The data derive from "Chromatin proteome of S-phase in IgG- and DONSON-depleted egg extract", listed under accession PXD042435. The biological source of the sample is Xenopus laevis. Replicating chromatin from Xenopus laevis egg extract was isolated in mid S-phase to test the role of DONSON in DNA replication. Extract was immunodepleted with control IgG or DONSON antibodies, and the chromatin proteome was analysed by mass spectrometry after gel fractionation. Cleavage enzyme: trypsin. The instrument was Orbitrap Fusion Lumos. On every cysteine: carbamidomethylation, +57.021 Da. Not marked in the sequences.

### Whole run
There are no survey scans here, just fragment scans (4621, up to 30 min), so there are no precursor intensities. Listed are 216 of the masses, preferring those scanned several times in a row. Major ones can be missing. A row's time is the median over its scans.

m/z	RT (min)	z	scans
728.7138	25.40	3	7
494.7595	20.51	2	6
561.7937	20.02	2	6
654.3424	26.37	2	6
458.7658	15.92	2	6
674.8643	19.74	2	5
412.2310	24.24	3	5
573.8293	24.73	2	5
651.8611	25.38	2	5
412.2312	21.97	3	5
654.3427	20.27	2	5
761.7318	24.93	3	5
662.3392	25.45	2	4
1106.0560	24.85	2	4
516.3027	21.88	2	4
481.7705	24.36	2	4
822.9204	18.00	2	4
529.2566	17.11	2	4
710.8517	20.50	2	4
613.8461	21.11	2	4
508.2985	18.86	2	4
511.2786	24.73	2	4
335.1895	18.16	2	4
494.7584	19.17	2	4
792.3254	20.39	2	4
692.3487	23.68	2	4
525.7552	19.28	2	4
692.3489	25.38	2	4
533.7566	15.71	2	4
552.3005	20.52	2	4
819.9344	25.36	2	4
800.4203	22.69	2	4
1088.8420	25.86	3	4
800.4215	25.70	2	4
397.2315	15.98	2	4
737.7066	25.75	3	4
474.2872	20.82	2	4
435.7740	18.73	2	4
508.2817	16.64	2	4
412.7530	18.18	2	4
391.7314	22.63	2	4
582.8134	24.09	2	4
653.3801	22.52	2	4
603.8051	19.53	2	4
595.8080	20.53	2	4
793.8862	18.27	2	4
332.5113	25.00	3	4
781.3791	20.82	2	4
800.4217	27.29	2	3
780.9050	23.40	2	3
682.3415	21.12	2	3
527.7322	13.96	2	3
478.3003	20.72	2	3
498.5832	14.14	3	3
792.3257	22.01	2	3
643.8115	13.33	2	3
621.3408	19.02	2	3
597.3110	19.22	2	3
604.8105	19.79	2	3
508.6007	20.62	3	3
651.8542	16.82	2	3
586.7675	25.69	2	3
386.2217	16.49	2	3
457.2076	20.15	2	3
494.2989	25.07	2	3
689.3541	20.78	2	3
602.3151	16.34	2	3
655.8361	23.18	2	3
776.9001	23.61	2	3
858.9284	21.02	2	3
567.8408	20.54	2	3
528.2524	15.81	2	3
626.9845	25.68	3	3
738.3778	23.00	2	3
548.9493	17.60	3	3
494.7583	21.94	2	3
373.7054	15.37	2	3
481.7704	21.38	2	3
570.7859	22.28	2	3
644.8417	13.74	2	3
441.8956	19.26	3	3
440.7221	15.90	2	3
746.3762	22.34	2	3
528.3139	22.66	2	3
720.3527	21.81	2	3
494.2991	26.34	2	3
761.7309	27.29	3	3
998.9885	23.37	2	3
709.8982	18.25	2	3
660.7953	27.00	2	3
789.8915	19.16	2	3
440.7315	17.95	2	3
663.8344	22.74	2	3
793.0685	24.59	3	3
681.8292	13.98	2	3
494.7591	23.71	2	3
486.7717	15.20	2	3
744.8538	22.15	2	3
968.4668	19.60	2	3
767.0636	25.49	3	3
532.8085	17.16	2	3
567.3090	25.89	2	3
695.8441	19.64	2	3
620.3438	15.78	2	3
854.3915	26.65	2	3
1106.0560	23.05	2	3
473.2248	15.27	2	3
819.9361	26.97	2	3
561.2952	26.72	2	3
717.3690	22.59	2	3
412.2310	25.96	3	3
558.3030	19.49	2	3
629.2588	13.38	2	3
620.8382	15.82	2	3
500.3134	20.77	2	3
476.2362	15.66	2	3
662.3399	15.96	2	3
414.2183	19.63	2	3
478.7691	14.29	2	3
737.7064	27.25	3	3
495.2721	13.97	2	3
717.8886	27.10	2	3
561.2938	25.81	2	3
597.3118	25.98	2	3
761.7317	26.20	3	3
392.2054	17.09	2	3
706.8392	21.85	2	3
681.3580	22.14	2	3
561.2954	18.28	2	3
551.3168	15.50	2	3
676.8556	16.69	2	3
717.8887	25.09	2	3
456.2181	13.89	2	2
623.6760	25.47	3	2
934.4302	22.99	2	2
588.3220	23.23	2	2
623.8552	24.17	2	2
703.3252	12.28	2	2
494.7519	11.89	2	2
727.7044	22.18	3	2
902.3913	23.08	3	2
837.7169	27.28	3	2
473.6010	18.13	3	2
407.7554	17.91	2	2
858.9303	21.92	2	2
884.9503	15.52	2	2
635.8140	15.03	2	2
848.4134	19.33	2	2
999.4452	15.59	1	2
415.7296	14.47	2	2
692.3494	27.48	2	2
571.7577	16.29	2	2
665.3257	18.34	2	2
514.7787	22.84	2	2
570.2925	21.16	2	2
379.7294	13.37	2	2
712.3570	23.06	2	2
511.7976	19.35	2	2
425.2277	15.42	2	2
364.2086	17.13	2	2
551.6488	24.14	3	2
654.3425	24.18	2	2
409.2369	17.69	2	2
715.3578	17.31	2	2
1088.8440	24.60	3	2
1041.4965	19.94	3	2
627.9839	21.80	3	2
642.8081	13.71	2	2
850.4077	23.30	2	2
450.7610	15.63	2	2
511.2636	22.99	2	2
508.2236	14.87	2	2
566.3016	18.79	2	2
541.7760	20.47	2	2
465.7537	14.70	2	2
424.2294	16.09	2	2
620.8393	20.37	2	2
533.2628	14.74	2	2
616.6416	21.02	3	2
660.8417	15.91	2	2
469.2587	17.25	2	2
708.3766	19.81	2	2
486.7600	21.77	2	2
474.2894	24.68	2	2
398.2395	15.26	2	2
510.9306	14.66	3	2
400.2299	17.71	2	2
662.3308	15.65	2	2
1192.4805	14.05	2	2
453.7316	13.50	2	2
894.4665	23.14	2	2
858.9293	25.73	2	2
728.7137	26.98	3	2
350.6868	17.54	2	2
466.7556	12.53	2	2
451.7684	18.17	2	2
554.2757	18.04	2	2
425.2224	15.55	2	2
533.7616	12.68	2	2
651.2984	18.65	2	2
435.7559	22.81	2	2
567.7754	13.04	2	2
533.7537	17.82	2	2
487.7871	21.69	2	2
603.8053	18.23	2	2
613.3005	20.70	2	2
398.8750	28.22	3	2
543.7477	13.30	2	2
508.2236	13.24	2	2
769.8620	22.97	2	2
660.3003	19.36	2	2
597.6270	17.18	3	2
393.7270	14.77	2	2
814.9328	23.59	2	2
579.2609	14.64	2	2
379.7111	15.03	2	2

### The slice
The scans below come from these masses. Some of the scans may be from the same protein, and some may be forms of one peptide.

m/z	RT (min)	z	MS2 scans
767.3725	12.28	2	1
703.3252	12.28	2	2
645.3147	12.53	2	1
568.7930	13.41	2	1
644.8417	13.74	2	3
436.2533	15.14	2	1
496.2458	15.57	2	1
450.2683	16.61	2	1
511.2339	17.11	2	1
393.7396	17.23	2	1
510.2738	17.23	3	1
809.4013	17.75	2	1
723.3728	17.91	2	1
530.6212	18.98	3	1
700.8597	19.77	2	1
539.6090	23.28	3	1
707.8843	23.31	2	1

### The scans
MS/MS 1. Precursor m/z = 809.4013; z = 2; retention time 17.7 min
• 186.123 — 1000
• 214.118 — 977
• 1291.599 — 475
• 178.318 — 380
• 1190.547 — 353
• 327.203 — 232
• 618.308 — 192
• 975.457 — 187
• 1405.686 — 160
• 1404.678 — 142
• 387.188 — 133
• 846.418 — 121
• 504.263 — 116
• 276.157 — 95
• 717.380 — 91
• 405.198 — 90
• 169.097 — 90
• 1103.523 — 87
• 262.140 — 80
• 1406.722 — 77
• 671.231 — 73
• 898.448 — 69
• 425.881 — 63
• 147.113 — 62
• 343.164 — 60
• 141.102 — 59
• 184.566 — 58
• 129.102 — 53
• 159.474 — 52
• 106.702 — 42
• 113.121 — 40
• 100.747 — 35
Annotation:
  186.123 a2
  214.118 b2
  1291.599 y11
  1190.547 y10
  327.203 b3
  618.308 y5
  975.457 y8
  1405.686 y12 M+1
  1404.678 y12
  387.188 y3-H2O
  846.418 y7
  504.263 y4
  276.157 y2
  717.380 y6
  405.198 y3
  1103.523 y9
  147.113 y1
  129.102 y1-H2O
Rank 1: NVITSQEEVNVEEK, 99%
Protein: Drebrin (dbn1.L, A0A974DAZ4)

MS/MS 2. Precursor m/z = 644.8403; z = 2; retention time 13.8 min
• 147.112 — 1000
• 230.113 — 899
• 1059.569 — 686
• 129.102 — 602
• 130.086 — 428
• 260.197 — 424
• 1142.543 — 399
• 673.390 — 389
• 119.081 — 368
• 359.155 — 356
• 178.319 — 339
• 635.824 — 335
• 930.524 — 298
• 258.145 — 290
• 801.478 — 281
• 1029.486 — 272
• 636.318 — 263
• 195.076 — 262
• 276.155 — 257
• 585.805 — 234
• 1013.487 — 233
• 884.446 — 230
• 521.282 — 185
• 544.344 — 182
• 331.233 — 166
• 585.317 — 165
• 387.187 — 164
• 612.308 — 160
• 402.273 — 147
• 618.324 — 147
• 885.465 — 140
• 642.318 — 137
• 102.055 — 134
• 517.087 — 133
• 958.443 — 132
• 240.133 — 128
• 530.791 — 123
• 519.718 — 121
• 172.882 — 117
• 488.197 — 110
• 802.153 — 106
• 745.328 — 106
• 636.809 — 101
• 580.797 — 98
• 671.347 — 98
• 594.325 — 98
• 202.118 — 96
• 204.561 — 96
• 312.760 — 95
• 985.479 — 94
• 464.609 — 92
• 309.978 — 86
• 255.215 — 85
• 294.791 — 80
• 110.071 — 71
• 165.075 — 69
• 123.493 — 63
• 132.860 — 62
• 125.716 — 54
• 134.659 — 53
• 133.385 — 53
Annotation:
  147.112 y1
  230.113 b2
  1059.569 y10
  129.102 y1-H2O
  130.086 y1-NH3
  260.197 y2
  673.390 y7
  359.155 b3
  635.824 parent-H2O++
  930.524 y9
  258.145 int. EK
  801.478 y8
  1029.486 b10
  636.318 parent-NH3++
  585.805 y11-NH3++
  521.282 y10-H2O++
  544.344 y6
  331.233 y3
  585.317 y11-H2O++
  387.187 int. EEK
  402.273 y4
  102.055 imm. E
  958.443 b9
  240.133 int. EK-H2O
  488.197 b4
  745.328 b6
  594.325 y11++
  202.118 a2
Rank 1: TQEEKEAAAALK, 99%
Protein: DNA topoisomerase I (top1.2.S, A0A1L8GF75)

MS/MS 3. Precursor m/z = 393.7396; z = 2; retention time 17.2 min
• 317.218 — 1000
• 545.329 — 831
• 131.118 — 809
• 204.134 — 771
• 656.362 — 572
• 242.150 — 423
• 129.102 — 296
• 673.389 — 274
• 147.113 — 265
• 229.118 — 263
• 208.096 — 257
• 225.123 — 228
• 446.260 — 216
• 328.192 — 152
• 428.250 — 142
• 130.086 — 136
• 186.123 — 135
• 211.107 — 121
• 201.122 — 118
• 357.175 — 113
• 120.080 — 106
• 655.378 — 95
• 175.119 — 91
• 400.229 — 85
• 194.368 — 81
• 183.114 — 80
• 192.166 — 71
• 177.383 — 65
Annotation:
  317.218 y3
  545.329 y5
  204.134 y2
  656.362 y6-NH3
  242.150 b2
  129.102 y1-H2O
  673.389 y6
  147.113 y1
  229.118 int. VE
  225.123 b2-NH3
  446.260 y4
  328.192 y6-H2O++
  428.250 y4-H2O
  130.086 y1-NH3
  186.123 y2-H2O
  211.107 int. VE-H2O
  201.122 int. VE-CO
  357.175 int. QVE
  655.378 y6-H2O
Rank 1: LQVELGK, 99%
Protein: Lamin-B3 (lmnb3.L, P10999)

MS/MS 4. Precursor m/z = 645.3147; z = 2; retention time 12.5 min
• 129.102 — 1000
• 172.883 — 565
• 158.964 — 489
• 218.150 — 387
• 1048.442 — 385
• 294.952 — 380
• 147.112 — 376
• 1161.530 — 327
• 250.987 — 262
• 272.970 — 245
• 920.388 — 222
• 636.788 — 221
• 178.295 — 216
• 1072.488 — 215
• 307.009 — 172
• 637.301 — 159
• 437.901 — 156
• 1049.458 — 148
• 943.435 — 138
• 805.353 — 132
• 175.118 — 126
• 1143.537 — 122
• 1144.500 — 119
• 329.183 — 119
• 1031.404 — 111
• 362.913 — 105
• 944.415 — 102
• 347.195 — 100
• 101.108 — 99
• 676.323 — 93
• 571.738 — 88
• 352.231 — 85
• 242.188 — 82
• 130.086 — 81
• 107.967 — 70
Annotation:
  129.102 y1-H2O
  218.150 y2
  1048.442 y9
  147.112 y1
  1161.530 y10
  920.388 y8
  1072.488 b9
  943.435 b8
  805.353 y7
  1143.537 b10
  1144.500 y10-NH3
  329.183 y3-H2O
  1031.404 y9-NH3
  347.195 y3
  101.108 a1
  676.323 y6
  352.231 b3-H2O
  242.188 b2
  130.086 y1-NH3
Rank 1: KLQDEEAEEAK, 99%
Protein: a variant or close relative of Drebrin (dbn1.L, A0A974DAZ4)

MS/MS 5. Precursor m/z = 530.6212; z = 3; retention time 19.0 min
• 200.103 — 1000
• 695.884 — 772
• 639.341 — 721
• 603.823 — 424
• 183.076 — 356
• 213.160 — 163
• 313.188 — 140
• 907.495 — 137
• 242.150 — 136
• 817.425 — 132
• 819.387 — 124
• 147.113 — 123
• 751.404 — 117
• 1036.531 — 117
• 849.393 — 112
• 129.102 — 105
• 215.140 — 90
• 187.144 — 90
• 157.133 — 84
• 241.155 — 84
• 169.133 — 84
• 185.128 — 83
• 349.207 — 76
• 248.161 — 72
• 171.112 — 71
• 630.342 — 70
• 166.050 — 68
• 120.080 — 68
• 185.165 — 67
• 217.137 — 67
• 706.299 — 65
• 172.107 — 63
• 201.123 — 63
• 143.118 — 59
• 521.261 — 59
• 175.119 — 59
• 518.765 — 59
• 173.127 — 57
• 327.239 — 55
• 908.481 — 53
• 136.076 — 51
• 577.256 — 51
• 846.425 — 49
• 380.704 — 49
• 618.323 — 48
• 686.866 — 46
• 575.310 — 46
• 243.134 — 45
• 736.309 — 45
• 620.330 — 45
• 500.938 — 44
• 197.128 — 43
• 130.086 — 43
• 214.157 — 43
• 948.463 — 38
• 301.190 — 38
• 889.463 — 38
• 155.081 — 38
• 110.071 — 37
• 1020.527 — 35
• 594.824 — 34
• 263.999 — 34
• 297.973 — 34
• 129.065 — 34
Annotation:
  200.103 b2
  695.884 y13++
  639.341 y12++
  603.823 y11++
  183.076 b2-NH3
  313.188 b3
  907.495 y8
  242.150 int. QI
  147.113 y1
  751.404 y14-NH3++
  1036.531 y9
  129.102 y1-H2O
  215.140 int. LE-CO
  157.133 int. IA-CO
  185.128 int. IA
  349.207 y3
  248.161 y2
  171.112 int. GL
  630.342 y12-H2O++
  172.107 a2
  201.123 int. SL
  143.118 int. GL-CO
  518.765 y9++
  173.127 int. SL-CO
  686.866 y13-H2O++
  575.310 y10++
  243.134 int. LE
  620.330 y5
  130.086 y1-NH3
  214.157 int. QI-CO
  889.463 y8-H2O
  594.824 y11-H2O++
  129.065 int. AG
Rank 1: AQIAGLESSLRDTTK, 99%
Protein: Lamin-B3 (lmnb3.L, P10999)

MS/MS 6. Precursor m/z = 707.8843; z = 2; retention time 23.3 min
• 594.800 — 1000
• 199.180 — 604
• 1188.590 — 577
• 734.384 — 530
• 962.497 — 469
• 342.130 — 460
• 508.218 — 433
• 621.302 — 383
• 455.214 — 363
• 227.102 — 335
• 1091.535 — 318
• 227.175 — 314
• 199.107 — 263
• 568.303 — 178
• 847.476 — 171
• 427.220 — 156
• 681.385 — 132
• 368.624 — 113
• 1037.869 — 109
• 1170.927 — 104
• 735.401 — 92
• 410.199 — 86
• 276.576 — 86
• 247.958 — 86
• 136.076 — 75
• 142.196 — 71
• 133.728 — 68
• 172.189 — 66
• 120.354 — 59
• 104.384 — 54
Annotation:
  594.800 y10++
  199.180 a2
  1188.590 y10
  734.384 y6
  962.497 y8
  342.130 int. PED
  508.218 y4
  621.302 y5
  455.214 int. LPED
  227.102 int. PE
  1091.535 y9
  227.175 b2
  199.107 int. PE-CO
  568.303 b5
  847.476 y7
  681.385 b6
Rank 1: ILPEDIIINCSK, 99%
Protein: DNA topoisomerase I (top1.2.S, A0A1L8GF75)

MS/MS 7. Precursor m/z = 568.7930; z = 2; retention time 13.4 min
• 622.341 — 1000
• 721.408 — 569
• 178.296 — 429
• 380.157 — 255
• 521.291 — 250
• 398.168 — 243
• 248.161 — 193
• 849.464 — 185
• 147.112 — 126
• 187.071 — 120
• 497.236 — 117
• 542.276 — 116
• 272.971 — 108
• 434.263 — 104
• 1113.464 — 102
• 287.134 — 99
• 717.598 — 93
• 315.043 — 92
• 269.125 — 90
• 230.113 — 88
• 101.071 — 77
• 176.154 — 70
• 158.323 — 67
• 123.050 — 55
Annotation:
  622.341 y6
  721.408 y7
  521.291 y5
  398.168 b4-H2O
  248.161 y2
  849.464 y8
  147.112 y1
  187.071 b2
  497.236 b5-H2O
  434.263 y4
  287.134 int. GTQ
  269.125 int. GTQ-H2O
  230.113 int. TQ
  101.071 imm. Q
Rank 1: EGTQVTSSVTK, 99%
Protein: Drebrin (dbn1.L, A0A974DAZ4)

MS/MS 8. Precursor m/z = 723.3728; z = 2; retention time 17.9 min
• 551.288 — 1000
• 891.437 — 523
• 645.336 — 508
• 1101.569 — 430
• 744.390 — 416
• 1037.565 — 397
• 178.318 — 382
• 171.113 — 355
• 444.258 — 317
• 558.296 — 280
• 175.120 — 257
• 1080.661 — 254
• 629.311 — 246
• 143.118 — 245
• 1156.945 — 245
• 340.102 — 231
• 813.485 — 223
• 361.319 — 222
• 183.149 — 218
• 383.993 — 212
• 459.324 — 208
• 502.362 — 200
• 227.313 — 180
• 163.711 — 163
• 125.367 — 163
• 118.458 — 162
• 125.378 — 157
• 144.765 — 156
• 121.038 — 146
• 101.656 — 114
Annotation:
  551.288 y10++
  891.437 y8
  645.336 y6
  1101.569 y10
  744.390 y7
  171.113 b2
  444.258 y4
  558.296 y5
  175.120 y1
  629.311 y12-H2O++
  143.118 a2
Rank 1: VASSPIM(+15.99)VSNPATR, 99%
Protein: Host cell factor 1 (hcfc1.S, Q640G9)

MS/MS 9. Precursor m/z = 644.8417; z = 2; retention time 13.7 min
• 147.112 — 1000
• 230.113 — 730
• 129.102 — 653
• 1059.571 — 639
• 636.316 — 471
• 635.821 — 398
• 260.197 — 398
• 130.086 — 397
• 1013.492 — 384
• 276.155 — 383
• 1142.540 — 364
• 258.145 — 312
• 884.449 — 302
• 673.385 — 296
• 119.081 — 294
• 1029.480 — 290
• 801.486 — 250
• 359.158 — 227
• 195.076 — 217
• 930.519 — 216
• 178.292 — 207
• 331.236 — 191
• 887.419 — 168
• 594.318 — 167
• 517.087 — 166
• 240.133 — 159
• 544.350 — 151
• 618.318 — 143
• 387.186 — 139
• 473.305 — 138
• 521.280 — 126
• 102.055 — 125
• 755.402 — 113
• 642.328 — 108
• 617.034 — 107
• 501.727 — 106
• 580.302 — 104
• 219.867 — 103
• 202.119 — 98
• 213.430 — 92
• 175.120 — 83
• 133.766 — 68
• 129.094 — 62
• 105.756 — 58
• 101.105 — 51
Same precursor as scan 2 and at about the same time. Recurring here: scan 2's y2, y3, y6, y7, y8, y9, y10 and y11++.
Annotation:
  147.112 y1
  230.113 b2
  129.102 y1-H2O
  1059.571 y10
  636.316 parent-NH3++
  260.197 y2
  130.086 y1-NH3
  258.145 int. EK
  673.385 y7
  1029.480 b10
  801.486 y8
  359.158 b3
  930.519 y9
  331.236 y3
  887.419 b8
  594.318 y11++
  240.133 int. EK-H2O
  544.350 y6
  387.186 int. EEK
  473.305 y5
  521.280 y10-H2O++
  102.055 imm. E
  202.119 a2
Rank 1: TQEEKEAAAALK, 99%
Protein: DNA topoisomerase I (top1.2.S, A0A1L8GF75)

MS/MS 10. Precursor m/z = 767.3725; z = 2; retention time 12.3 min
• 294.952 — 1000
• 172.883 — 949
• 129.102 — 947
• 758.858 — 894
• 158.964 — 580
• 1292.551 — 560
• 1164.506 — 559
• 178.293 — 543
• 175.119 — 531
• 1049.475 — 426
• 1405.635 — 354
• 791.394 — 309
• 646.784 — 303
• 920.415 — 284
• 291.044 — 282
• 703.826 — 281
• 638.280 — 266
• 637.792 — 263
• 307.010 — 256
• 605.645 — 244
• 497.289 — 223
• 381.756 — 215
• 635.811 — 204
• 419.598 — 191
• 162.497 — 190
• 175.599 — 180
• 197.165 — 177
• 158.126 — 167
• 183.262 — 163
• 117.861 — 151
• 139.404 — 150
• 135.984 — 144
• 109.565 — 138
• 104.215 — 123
Annotation:
  758.858 parent-NH3++
  1292.551 y10
  1164.506 y9
  175.119 y1
  1049.475 y8
  1405.635 y11
  791.394 y6
  646.784 y10++
  920.415 y7
  638.280 y10-NH3++
Rank 1: KLQDEEEEETKR, 99%
Protein: Drebrin (dbn1.L, A0A974DAZ4)

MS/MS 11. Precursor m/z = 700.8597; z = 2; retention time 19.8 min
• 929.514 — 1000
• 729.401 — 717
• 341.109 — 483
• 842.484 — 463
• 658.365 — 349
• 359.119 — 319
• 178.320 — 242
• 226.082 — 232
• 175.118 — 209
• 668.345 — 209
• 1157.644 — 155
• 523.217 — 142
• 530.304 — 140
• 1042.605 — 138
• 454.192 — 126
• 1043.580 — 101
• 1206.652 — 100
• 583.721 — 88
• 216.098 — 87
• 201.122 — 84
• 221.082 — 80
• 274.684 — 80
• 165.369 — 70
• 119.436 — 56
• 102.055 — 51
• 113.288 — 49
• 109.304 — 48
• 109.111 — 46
Annotation:
  929.514 y8
  729.401 y6
  341.109 b3-H2O
  842.484 y7
  658.365 y5
  359.119 b3
  226.082 b2-H2O
  175.118 y1
  1157.644 y10
  530.304 y4
  1042.605 y9
  454.192 b4-H2O
  216.098 a2
  201.122 int. LS
  102.055 a1
Rank 1: ENDLSLAQNQLR, 99%
Protein: Lamin-B3 (lmnb3.L, P10999)

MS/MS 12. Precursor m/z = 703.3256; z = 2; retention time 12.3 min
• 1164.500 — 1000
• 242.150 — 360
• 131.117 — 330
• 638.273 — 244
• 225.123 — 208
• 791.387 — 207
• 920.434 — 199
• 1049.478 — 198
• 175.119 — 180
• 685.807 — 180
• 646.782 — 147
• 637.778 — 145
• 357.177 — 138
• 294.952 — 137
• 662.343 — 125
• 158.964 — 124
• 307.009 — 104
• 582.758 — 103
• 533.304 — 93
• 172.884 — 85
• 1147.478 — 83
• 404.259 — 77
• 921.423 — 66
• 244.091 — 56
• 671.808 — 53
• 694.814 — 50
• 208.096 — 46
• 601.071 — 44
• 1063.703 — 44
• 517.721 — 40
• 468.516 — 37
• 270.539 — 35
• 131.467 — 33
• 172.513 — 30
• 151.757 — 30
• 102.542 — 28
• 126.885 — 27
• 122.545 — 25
Relative to scan 10, this peptide measures about 128.09 Da lighter. Recurring here: that scan's y1, y6, y7, y8, y9 and y10++.
Annotation:
  1164.500 y9
  242.150 b2
  638.273 y10-NH3++
  225.123 b2-NH3
  791.387 y6
  920.434 y7
  1049.478 y8
  175.119 y1
  646.782 y10++
  637.778 y10-H2O++
  357.177 b3
  662.343 y5
  582.758 y9++
  533.304 y4
  1147.478 y9-NH3
  404.259 y3
  244.091 int. QD
  694.814 parent-NH3++
Rank 1: LQDEEEEETKR, 99%
Protein: Drebrin (dbn1.L, A0A974DAZ4)

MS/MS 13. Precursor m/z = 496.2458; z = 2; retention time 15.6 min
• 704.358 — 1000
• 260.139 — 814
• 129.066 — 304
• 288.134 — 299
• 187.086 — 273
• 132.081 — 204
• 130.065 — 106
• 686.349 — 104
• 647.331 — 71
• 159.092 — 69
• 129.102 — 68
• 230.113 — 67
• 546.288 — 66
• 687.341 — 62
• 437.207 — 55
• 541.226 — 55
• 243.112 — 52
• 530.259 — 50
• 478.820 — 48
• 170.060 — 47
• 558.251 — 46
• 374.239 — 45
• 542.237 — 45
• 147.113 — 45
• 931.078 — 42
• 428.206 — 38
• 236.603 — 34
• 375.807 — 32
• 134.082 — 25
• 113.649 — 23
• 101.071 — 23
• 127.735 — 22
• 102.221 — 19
Annotation:
  704.358 y7
  260.139 a2
  288.134 b2
  686.349 y7-H2O
  647.331 y6
  159.092 imm. W
  129.102 y1-H2O
  546.288 y5
  437.207 y8-NH3++
  374.239 y3
  147.113 y1
Rank 1: TWGTGDNIK, 99%
Protein: Lamin-B3 (lmnb3.L, P10999)

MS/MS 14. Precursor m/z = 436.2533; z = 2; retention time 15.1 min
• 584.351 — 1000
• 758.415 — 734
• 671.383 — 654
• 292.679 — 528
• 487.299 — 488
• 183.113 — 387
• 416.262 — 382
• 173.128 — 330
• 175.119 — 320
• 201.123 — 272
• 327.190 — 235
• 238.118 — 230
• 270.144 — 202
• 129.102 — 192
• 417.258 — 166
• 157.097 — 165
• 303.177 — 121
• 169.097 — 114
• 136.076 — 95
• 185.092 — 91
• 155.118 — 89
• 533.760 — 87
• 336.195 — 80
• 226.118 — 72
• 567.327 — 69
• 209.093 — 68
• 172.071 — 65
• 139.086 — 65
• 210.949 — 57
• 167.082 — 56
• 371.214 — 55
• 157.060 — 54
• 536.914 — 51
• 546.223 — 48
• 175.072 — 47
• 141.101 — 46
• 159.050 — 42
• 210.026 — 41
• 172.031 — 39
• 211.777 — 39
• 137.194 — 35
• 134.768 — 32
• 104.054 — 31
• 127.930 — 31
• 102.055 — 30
Annotation:
  584.351 y5
  758.415 y7
  671.383 y6
  292.679 y5++
  487.299 y4
  183.113 b2-H2O
  416.262 y3
  173.128 a2
  175.119 y1
  201.123 b2
  327.190 y6-H2O++
  270.144 b3-H2O
  157.097 int. SP-CO
  303.177 y2
  169.097 int. PA
  185.092 int. SP
  336.195 y6++
  567.327 y5-NH3
  167.082 int. SP-H2O
  157.060 int. SS-H2O
  175.072 int. SS
  141.101 int. PA-CO
Rank 1: LSSPALQR, 99%
Protein: Drebrin (dbn1.L, A0A974DAZ4)

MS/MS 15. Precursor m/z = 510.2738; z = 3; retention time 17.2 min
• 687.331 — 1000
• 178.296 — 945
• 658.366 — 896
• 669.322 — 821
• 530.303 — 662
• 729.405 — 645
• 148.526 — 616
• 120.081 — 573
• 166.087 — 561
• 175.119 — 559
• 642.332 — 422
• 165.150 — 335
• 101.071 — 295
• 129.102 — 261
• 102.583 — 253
Against scan 11, this peptide measures about 128.09 Da heavier. The peaks in common include that scan's y1, y4, y5 and y6.
Annotation:
  687.331 b6
  658.366 y5
  669.322 b6-H2O
  530.303 y4
  729.405 y6
  175.119 y1
  101.071 imm. Q
Rank 1: KENDLSLAQNQLR, 90%
Protein: Lamin-B3 (lmnb3.L, P10999)

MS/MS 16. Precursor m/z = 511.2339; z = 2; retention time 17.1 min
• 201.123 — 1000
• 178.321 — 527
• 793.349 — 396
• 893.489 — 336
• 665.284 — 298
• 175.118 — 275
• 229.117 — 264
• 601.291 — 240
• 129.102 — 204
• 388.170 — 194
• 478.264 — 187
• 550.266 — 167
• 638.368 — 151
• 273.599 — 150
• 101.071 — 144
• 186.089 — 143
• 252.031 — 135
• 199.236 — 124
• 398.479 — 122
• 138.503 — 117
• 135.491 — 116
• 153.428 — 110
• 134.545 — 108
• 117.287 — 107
Annotation:
  201.123 a2
  793.349 y6
  665.284 y5
  175.118 y1
  229.117 b2
  601.291 y5-CH4SO
  388.170 y6-H2O++
  550.266 y4
  101.071 imm. Q
Rank 1: DLQDM(+15.99)LDR, 98%
Protein: Lamin-B3 (lmnb3.L, P10999)

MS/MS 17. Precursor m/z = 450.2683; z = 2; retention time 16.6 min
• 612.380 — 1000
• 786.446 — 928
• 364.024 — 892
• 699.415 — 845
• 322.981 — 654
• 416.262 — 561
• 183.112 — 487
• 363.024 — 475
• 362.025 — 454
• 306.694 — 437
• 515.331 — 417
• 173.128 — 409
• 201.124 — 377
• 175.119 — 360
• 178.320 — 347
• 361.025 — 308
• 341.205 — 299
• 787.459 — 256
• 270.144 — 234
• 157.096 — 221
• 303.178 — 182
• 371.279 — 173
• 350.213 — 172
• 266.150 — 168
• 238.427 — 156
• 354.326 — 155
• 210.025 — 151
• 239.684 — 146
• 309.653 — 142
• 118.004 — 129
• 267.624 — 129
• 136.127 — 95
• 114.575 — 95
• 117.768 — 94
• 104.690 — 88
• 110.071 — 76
Annotation:
  612.380 y5
  786.446 y7
  699.415 y6
  416.262 y3
  183.112 b2-H2O
  306.694 y5++
  515.331 y4
  173.128 a2
  201.124 b2
  175.119 y1
  341.205 y6-H2O++
  270.144 b3-H2O
  303.178 y2
  350.213 y6++
Rank 1: LSSPVLQR, 99%
Protein: a variant or close relative of Drebrin (dbn1.L, A0A974DAZ4)

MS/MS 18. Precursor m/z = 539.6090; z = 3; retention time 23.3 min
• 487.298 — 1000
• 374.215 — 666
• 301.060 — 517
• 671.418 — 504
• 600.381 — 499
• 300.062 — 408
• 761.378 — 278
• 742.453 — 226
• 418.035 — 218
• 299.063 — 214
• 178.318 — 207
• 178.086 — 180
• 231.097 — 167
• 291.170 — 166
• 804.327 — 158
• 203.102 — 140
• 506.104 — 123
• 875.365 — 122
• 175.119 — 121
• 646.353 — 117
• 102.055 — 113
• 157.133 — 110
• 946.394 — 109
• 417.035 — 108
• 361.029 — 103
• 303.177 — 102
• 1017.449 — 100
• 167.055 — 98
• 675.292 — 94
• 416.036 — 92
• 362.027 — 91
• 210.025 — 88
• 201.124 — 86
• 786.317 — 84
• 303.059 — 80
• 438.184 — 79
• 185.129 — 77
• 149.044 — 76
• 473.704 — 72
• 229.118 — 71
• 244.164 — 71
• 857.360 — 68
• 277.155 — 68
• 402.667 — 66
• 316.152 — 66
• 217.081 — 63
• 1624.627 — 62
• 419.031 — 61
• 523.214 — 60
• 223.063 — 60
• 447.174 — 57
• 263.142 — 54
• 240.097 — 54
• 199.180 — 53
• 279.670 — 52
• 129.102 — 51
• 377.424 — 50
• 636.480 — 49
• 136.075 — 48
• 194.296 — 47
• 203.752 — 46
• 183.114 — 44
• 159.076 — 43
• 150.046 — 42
Annotation:
  487.298 y4
  374.215 y3
  671.418 y6
  600.381 y5
  742.453 y7
  231.097 b2
  804.327 b7
  203.102 a2
  875.365 b8
  175.119 y1
  102.055 imm. E
  157.133 int. AI-CO
  946.394 b9
  303.177 y2
  1017.449 b10
  675.292 b6
  201.124 int. EV-CO
  786.317 b7-H2O
  185.129 int. AI
  229.118 int. EV
  857.360 b8-H2O
  316.152 int. SEV
  217.081 int. ES
  447.174 b4
Rank 1: TESEVEEAAAIIAQR, 99%
Protein: Drebrin (dbn1.L, A0A974DAZ4)

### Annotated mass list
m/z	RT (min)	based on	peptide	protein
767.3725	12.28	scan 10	KLQDEEEEETKR	dbn1.L
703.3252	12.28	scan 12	LQDEEEEETKR	dbn1.L
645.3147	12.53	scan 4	KLQDEEAEEAK	a variant or close relative of dbn1.L
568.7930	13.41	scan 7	EGTQVTSSVTK	dbn1.L
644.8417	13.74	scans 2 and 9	TQEEKEAAAALK	top1.2.S
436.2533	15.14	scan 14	LSSPALQR	dbn1.L
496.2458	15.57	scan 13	TWGTGDNIK	lmnb3.L
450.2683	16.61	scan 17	LSSPVLQR	a variant or close relative of dbn1.L
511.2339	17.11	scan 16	DLQDM(+15.99)LDR	lmnb3.L
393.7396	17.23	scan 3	LQVELGK	lmnb3.L
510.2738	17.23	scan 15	KENDLSLAQNQLR	lmnb3.L
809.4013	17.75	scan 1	NVITSQEEVNVEEK	dbn1.L
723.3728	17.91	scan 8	VASSPIM(+15.99)VSNPATR	hcfc1.S
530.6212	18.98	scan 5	AQIAGLESSLRDTTK	lmnb3.L
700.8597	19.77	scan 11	ENDLSLAQNQLR	lmnb3.L
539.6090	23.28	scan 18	TESEVEEAAAIIAQR	dbn1.L
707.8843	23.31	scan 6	ILPEDIIINCSK	top1.2.S

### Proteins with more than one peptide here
- Scans 1, 4, 7, 10, 12, 14, 17 and 18: 8 peptides of Drebrin (dbn1.L, A0A974DAZ4) or of its close relatives.
- Scans 2, 6 and 9: 2 peptides of DNA topoisomerase I (top1.2.S, A0A1L8GF75). These scans cover residues 185-196 and 382-393 of its 770 residues.
- Scans 3, 5, 11, 13, 15 and 16: 6 peptides of Lamin-B3 (lmnb3.L, P10999). These scans cover residues 101-107, 122-134, 166-180, 321-328 and 520-528 of its 583 residues.